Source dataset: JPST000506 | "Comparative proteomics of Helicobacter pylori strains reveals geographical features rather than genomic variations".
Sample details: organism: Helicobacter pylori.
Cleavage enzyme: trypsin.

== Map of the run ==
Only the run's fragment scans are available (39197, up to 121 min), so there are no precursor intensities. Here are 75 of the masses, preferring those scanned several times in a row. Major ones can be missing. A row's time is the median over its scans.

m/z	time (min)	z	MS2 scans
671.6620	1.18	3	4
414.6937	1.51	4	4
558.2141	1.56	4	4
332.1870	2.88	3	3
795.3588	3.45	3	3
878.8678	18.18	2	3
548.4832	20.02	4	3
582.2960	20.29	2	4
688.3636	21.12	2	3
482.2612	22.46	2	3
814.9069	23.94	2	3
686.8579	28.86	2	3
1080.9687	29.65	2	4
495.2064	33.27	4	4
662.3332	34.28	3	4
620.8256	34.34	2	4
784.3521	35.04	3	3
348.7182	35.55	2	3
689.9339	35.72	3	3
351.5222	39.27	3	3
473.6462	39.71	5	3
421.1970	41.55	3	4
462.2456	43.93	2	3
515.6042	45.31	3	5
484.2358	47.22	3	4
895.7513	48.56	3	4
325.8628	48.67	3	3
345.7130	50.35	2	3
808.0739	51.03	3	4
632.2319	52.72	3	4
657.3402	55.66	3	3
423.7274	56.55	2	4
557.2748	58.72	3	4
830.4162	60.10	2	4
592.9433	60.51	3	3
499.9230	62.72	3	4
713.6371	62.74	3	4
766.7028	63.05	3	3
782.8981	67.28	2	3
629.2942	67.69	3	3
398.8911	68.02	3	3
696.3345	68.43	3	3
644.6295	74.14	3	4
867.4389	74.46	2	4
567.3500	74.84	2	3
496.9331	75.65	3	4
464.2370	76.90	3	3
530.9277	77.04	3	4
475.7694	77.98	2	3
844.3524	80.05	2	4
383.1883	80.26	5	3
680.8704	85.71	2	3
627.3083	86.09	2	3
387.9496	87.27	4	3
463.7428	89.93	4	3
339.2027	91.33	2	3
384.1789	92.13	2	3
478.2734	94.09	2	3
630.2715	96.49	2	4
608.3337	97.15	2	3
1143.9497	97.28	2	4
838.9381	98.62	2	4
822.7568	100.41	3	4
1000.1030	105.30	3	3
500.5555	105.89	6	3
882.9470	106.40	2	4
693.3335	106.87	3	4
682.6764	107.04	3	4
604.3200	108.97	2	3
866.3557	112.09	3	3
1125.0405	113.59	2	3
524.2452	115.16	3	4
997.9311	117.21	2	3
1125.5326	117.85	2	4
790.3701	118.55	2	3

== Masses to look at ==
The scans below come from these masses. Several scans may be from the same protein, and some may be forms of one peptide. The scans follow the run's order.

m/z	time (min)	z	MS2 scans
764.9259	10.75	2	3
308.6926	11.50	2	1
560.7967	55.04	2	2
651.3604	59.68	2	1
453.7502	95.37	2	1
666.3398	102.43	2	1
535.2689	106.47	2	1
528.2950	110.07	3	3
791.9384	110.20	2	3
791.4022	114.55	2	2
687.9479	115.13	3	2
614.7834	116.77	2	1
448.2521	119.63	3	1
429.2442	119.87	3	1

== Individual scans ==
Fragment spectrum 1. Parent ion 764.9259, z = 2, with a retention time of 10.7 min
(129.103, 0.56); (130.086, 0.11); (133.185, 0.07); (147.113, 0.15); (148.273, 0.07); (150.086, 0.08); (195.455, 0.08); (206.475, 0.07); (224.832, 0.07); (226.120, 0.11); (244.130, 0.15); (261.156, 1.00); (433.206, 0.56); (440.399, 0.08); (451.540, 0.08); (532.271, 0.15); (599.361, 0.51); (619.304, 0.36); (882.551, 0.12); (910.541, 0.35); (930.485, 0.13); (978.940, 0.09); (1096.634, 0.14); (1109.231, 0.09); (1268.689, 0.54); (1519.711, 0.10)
Rank 1: RLSNKPTISVGDNK
Estimated probability: 0.90
What each peak is:
y1-H2O	129.103
y1-NH3	130.086
y1	147.113
y2-NH3	244.130
y2	261.156
y4	433.206
y5	532.271
b5	599.361
y6	619.304
a8	882.551
b8	910.541
y9	930.485
b10	1096.634
b12	1268.689

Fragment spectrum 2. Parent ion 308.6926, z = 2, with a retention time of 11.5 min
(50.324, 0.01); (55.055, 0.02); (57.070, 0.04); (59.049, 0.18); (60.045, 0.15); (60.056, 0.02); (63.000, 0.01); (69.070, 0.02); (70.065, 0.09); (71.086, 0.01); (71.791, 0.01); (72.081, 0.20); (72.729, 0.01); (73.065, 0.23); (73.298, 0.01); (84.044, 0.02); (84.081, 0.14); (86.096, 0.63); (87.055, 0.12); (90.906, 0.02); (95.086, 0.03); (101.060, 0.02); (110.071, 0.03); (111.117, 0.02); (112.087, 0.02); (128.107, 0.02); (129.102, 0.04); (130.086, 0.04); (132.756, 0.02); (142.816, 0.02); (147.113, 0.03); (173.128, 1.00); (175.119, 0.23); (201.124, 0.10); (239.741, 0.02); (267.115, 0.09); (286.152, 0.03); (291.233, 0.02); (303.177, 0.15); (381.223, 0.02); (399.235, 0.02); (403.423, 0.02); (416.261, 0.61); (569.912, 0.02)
Rank 1: not identified

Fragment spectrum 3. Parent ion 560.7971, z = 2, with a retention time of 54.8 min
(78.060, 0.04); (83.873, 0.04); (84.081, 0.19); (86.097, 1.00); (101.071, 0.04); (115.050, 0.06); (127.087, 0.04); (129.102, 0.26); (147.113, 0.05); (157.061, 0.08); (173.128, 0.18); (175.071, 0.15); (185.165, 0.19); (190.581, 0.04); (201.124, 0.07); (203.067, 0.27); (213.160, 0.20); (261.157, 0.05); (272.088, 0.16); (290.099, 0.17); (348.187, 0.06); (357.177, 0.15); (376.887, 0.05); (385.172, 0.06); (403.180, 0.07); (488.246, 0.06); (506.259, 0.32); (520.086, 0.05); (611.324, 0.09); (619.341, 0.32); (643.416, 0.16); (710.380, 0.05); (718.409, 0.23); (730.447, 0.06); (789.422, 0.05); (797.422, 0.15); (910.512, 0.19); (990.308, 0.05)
Rank 1: SDSLVIGTSNK
Estimated probability: 0.99
What each peak is:
Imm-K-NH3	84.081
Imm-L/I	86.097
y1-H2O	129.102
y1	147.113
int SL-CO	173.128
a2	175.071
int LV-CO	185.165
int SL	201.124
b2	203.067
int LV	213.160
y2	261.157
b3-H2O	272.088
b3	290.099
y3	348.187
b4-H2O	385.172
b4	403.180
y5-H2O	488.246
y5	506.259
y6	619.341
y7	718.409

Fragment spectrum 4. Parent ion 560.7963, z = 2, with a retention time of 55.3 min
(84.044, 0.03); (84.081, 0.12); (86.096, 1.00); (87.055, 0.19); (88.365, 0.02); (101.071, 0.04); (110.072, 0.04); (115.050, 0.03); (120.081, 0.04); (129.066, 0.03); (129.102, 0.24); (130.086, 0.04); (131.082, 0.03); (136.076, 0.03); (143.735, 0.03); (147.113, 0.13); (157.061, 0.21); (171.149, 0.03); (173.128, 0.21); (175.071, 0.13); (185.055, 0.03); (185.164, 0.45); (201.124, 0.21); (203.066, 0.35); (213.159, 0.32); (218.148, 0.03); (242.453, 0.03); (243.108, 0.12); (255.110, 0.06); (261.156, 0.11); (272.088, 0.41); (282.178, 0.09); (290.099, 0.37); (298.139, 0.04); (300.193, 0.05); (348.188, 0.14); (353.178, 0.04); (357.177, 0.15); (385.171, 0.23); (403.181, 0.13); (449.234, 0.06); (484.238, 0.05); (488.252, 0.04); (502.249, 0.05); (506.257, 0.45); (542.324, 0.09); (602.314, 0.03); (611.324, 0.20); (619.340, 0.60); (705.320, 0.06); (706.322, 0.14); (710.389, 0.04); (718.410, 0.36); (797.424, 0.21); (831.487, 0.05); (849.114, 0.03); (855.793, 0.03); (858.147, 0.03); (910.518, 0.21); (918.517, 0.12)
Same precursor as scan 3. Recurring here: scan 3's b3, b4, y1, y2, y3, y5, y6 and y7.
Rank 1: SDSLVIGTSNK
Estimated probability: 0.99
What each peak is:
Imm-K-NH3	84.081
Imm-L/I	86.096
Imm-N	87.055
y1-H2O	129.102
y1-NH3	130.086
y1	147.113
int SL-CO	173.128
a2	175.071
b2-H2O	185.055
int LV-CO	185.164
int SL	201.124
b2	203.066
int LV	213.159
y2	261.156
b3-H2O	272.088
int SLV-H2O	282.178
b3	290.099
int SLV	300.193
y3	348.188
b4-H2O	385.171
b4	403.181
y4	449.234
b5-H2O	484.238
y5-H2O	488.252
b5	502.249
y5	506.257
y6-NH3	602.314
y6	619.340
y7	718.410
y8	831.487
y9	918.517

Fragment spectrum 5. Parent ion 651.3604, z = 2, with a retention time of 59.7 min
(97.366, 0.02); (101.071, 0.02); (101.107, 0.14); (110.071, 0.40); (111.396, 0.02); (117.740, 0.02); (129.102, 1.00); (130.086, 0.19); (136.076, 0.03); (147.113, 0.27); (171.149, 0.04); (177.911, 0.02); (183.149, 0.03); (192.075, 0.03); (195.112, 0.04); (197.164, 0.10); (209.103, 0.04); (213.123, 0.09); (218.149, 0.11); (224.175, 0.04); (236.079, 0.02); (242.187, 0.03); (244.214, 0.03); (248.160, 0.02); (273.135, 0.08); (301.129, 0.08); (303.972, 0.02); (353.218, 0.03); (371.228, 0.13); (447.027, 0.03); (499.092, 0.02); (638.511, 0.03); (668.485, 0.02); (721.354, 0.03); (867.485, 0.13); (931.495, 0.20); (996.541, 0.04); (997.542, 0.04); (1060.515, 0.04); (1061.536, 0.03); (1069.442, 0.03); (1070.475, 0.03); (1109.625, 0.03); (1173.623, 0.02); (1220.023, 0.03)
Rank 1: KIEPIM[Oxidation]ENLAK
Estimated probability: 0.99
What each peak is:
a1	101.107
y1-H2O	129.102
y1-NH3	130.086
y1	147.113
y2	218.149
b2-H2O	224.175
b2	242.187
b3-H2O	353.218
b3	371.228
y6	721.354
y8	931.495
y9-CH4SO	996.541
y9-CH4SO+i	997.542
y10-CH4SO	1109.625
y10	1173.623

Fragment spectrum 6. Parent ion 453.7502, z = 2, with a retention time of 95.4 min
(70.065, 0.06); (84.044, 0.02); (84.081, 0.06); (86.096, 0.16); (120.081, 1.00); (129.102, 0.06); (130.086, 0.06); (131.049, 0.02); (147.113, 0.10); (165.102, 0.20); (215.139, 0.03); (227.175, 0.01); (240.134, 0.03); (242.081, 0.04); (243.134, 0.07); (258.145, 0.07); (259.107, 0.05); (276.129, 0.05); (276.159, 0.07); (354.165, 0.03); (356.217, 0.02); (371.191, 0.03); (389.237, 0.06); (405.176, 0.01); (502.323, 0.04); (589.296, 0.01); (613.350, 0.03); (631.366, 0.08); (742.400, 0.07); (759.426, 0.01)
Rank 1: FQELLEK
Estimated probability: 0.99
What each peak is:
Imm-E-H2O	84.044
Imm-K-NH3	84.081
Imm-L/I	86.096
Imm-F	120.081
y1-H2O	129.102
y1-NH3	130.086
y1	147.113
int EL-CO	215.139
int LL	227.175
int EL	243.134
y2-H2O	258.145
b2-NH3	259.107
int ELL	356.217
int QEL	371.191
y3	389.237
b3	405.176
y4	502.323
y5-H2O	613.350
y5	631.366
y6-NH3	742.400
y6	759.426

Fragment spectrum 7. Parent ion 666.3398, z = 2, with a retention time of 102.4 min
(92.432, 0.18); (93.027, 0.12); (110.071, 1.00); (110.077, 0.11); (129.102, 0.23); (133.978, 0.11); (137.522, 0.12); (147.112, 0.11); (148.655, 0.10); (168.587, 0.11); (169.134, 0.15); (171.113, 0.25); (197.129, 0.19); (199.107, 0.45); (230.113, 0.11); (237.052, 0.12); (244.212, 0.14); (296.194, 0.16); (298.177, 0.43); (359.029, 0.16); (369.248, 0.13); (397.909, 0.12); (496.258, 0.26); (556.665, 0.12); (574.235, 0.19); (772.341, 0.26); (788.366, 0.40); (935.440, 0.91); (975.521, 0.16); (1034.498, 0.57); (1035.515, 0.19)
Rank 1: TPVVFYESPHR
Estimated probability: 0.99
What each peak is:
Imm-H	110.071
int PV-CO	169.134
a2	171.113
int PV	197.129
b2	199.107
int PVV	296.194
b3	298.177
y4	496.258
y6	788.366
y7	935.440
y8	1034.498

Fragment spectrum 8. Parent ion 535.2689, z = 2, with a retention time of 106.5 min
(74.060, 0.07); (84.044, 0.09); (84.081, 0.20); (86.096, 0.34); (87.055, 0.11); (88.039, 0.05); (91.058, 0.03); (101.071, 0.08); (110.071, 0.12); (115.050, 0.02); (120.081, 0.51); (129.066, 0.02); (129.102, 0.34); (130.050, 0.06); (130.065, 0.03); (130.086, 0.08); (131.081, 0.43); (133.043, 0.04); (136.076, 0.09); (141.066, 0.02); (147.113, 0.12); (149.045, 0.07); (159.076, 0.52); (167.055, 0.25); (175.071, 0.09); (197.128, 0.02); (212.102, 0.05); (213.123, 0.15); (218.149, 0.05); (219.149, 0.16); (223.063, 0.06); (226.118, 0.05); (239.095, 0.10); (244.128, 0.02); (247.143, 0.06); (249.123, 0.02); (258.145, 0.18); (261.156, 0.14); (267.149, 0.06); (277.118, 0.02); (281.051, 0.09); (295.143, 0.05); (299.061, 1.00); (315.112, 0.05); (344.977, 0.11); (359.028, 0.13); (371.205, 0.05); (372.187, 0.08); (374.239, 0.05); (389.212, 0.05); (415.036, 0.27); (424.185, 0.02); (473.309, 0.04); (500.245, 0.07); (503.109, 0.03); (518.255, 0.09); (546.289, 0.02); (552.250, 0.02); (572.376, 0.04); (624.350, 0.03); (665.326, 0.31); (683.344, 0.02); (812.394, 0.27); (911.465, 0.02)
Rank 1: SAVFFEQNK
Estimated probability: 0.99
What each peak is:
Imm-E-H2O	84.044
Imm-K-NH3	84.081
Imm-N	87.055
Imm-Q	101.071
Imm-F	120.081
y1-H2O	129.102
y1-NH3	130.086
a2	131.081
b2-H2O	141.066
y1	147.113
b2	159.076
y2-NH3	244.128
b3	258.145
y2	261.156
y3-H2O	371.205
y3-NH3	372.187
y3	389.212
int FFE	424.185
y4-H2O	500.245
y4	518.255
y5	665.326
y6	812.394
y7	911.465

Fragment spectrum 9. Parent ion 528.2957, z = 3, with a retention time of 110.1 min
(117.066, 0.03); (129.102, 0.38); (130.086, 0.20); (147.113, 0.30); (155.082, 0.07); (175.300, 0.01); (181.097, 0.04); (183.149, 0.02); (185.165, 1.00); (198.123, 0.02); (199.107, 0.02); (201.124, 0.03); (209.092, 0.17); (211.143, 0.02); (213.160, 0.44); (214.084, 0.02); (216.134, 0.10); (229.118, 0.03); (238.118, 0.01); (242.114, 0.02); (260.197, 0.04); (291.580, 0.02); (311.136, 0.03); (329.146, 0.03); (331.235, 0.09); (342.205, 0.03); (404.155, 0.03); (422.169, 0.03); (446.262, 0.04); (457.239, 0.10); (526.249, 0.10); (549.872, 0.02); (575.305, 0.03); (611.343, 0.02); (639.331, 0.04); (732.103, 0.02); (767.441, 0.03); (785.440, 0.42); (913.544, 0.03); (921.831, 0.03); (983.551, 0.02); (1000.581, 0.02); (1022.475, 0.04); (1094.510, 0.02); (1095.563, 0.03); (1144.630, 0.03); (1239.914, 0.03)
Rank 1: LVEPGSSKPIEDALK
Estimated probability: 0.50
Competing matches: LVEPGSSKPIEDAIK, probability 0.50
These differ only by I and L, which have the same mass.
What each peak is for the leading candidate:
y1-H2O	129.102
y1-NH3	130.086
y1	147.113
int PG	155.082
int PI-CO	183.149
a2	185.165
int SK-H2O	198.123
int VE-CO	201.124
int PI	211.143
b2	213.160
int SK	216.134
int VE	229.118
int PGS	242.114
y2	260.197
int PGSS	329.146
y3	331.235
b3	342.205
y4	446.262
int PGSSK	457.239
int PIEDA	526.249
y5	575.305
y7-H2O	767.441
y7	785.440
y8	913.544
y9-NH3	983.551
y9	1000.581
y11	1144.630

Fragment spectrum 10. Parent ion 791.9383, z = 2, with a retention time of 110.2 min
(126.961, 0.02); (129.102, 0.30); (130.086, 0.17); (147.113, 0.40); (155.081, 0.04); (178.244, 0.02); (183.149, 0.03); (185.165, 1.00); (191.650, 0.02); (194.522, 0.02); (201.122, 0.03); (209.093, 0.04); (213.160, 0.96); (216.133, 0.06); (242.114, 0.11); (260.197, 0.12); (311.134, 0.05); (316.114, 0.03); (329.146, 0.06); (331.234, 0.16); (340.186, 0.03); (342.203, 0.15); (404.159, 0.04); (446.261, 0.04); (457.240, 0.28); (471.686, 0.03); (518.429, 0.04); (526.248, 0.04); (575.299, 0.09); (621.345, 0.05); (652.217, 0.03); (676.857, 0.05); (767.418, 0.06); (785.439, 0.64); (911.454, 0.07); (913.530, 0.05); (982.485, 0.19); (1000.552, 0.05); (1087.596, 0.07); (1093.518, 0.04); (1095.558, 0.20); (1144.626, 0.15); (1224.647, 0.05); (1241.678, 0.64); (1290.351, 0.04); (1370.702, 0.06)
Rank 1: LVEPGSSKPIEDALK
Estimated probability: 0.50
Competing matches: LVEPGSSKPIEDAIK, probability 0.50
These differ only by I and L, which have the same mass.
What each peak is for the leading candidate:
y1-H2O	129.102
y1-NH3	130.086
y1	147.113
int PG	155.081
a2	185.165
b2	213.160
int SK	216.133
int PGS	242.114
y2	260.197
int EDA	316.114
int PGSS	329.146
y3	331.234
int PIE	340.186
b3	342.203
y4	446.261
int PGSSK	457.240
int PIEDA	526.248
y5	575.299
y12²⁺	621.345
y13-H2O²⁺	676.857
y7-H2O	767.418
y7	785.439
y8	913.530
y9	1000.552
y10	1087.596
y11	1144.626
y12-NH3	1224.647
y12	1241.678
y13	1370.702

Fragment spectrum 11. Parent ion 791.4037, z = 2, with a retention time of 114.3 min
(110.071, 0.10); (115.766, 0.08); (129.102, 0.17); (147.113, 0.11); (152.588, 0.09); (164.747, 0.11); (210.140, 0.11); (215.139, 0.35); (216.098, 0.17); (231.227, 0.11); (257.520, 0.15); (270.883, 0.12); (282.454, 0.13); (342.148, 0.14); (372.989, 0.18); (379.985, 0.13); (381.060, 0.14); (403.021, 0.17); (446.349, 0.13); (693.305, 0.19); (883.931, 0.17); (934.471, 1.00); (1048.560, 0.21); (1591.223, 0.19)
Rank 1: none found

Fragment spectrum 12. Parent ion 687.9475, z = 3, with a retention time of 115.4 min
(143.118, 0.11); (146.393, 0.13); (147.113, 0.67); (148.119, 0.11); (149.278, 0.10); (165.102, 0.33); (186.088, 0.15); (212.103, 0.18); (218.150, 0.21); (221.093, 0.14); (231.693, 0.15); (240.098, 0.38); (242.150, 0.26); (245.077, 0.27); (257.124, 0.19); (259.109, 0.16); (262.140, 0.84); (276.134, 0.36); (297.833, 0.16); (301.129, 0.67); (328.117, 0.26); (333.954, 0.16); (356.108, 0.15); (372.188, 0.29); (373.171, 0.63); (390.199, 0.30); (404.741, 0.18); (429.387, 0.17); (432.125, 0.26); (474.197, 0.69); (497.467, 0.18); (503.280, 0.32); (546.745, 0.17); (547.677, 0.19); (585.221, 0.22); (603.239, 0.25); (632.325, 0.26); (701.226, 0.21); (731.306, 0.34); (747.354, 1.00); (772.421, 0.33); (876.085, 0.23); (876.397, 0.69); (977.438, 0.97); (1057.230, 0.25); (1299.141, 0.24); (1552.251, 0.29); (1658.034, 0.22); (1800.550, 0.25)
Rank 1: no reliable match

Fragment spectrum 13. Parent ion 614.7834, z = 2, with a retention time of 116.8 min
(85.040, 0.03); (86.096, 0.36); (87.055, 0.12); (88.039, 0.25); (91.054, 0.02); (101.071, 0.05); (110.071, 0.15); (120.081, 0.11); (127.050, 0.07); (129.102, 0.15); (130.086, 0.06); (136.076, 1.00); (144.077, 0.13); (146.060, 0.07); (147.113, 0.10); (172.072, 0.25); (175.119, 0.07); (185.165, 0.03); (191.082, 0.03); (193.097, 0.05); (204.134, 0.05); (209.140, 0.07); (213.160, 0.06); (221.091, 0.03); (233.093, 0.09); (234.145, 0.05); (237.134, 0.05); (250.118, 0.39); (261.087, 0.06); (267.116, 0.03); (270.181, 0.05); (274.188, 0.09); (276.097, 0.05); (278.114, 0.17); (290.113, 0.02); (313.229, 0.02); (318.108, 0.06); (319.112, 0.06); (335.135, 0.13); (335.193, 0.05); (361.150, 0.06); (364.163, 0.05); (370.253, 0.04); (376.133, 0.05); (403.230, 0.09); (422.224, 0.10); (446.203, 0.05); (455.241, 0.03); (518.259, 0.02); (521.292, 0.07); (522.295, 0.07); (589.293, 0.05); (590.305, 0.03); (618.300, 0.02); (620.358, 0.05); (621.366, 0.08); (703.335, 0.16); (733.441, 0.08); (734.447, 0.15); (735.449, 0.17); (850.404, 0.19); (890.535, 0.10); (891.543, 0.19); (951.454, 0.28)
Rank 1: NYTFNADEVR
Estimated probability: 0.99
What each peak is:
a1	87.055
Imm-D	88.039
Imm-F	120.081
Imm-Y	136.076
y1	175.119
a2	250.118
b2-NH3	261.087
y2	274.188
b2	278.114
b3-H2O	361.150
y3	403.230
y4	518.259
y5	589.293
y6	703.335
y7	850.404
y8	951.454

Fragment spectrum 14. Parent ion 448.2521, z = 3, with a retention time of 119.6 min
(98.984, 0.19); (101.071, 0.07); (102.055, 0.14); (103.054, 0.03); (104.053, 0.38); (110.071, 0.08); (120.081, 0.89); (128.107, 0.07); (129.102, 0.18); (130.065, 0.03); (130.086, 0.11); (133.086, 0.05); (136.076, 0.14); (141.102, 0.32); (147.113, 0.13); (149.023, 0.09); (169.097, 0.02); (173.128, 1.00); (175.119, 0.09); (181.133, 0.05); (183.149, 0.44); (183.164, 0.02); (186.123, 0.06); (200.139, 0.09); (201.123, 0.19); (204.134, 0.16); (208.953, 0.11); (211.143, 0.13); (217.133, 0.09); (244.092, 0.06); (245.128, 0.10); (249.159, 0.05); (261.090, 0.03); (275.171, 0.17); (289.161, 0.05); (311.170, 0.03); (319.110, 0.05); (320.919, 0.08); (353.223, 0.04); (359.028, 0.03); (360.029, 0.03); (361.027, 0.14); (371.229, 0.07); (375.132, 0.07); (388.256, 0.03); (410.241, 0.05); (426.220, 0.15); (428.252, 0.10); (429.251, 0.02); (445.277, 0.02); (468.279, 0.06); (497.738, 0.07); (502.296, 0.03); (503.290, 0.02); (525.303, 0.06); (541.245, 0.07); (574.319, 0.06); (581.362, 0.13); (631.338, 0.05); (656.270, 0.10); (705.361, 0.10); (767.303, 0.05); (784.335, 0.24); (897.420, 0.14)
Rank 1: [Carbamidomethyl]-KIEPIMENLAK
Estimated probability: 0.45
Competing matches: K[Carbamidomethyl]IEPIMENLAK, probability 0.20
The peaks do not settle the modification site.
What each peak is for the leading candidate:
Imm-E	102.055
Imm-M	104.053
y1-H2O	129.102
y1-NH3	130.086
b2-H2O²⁺	141.102
y1	147.113
b1	186.123
y2-H2O	200.139
y2-NH3	201.123
int MEN	375.132
b3-H2O	410.241
b3	428.252
y4	445.277
b4	525.303
y5	574.319
y6	705.361

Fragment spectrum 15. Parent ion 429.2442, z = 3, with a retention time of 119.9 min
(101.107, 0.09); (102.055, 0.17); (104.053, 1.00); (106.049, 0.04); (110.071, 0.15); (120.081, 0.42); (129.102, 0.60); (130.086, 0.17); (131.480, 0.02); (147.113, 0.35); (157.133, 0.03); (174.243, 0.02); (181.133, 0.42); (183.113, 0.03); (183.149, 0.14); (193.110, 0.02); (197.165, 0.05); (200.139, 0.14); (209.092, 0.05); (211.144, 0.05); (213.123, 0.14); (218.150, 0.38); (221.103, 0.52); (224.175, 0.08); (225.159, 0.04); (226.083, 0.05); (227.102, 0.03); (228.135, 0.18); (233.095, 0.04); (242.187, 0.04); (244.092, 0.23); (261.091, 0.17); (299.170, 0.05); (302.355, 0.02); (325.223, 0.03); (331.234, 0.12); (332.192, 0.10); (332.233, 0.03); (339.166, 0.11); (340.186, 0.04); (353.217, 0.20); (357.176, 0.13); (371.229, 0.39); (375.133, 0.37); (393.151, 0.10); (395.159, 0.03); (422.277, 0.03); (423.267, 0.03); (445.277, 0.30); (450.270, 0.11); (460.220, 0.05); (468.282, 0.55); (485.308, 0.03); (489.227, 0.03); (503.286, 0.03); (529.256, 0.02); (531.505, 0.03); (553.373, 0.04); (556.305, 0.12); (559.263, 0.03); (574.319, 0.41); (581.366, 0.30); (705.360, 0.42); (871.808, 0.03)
Relative to scan 5, the neutral mass is about 16.00 Da lighter. Recurring here: scan 5's b2, b3, y1 and y2. Moved by the same mass: scan 5's y6 to 705.360.
Rank 1: KIEPIMENLAK
Estimated probability: 0.99
What each peak is:
a1	101.107
Imm-E	102.055
Imm-M	104.053
y1-H2O	129.102
y1-NH3	130.086
y1	147.113
int PI-CO	183.149
y2-H2O	200.139
int EP-H2O	209.092
int PI	211.144
y2	218.150
b2-H2O	224.175
b2-NH3	225.159
int EN-H2O	226.083
int EP	227.102
int NL	228.135
int ME-CO	233.095
b2	242.187
int EN	244.092
int ME	261.091
int NLA	299.170
y3	331.234
int ENL-H2O	339.166
int IEP	340.186
b3-H2O	353.217
int ENL	357.176
b3	371.229
int MEN	375.133
y4	445.277
b4-H2O	450.270
b4	468.282
a5	553.373
y5-H2O	556.305
y5	574.319
b5	581.366
y6	705.360

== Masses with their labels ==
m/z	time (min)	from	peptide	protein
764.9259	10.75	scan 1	RLSNKPTISVGDNK	Malonyl CoA-acyl carrier protein transacylase (A0ABD4B7J0)
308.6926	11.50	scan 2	no label	-
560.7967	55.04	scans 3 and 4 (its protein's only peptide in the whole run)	SDSLVIGTSNK	nadE (rests on one peptide)
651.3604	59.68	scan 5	KIEPIM[Oxidation]ENLAK	DUF953 domain-containing protein (A0A2T6Q139)
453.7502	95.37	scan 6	FQELLEK	Malonyl CoA-acyl carrier protein transacylase (A0ABD4B7J0)
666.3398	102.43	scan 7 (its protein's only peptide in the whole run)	TPVVFYESPHR	rsmI (rests on one peptide)
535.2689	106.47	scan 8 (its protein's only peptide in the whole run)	SAVFFEQNK	16S rRNA (Guanine(966)-N(2))-methyltransferase RsmD (A0AB36KCH6) (rests on one peptide)
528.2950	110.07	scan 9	LVEPGSSKPIEDALK (I or L uncertain)	DUF953 domain-containing protein (A0A2T6Q139)
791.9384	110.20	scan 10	LVEPGSSKPIEDALK (I or L uncertain)	DUF953 domain-containing protein (A0A2T6Q139)
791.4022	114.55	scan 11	no label	-
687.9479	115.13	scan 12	no label	-
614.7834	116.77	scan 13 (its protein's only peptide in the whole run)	NYTFNADEVR	Type IIS restriction enzyme R protein (MBOIIR) (A0A377RYR5) (rests on one peptide)
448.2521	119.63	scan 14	[Carbamidomethyl]-KIEPIMENLAK (only a guess)	DUF953 domain-containing protein (A0A2T6Q139), if the peptide is right
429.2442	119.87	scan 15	KIEPIMENLAK	DUF953 domain-containing protein (A0A2T6Q139)

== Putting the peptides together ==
- Scans 1 and 6: 2 peptides of Malonyl CoA-acyl carrier protein transacylase (AM496_01155, A0ABD4B7J0). These scans cover residues 209-215 and 283-296 of its 309 residues.
- Scans 5, 9, 10 and 15: 2 peptides of DUF953 domain-containing protein (C2R72_00835, A0A2T6Q139). These scans cover residues 33-43 and 87-101 of its 104 residues. Scan 14 may belong here too.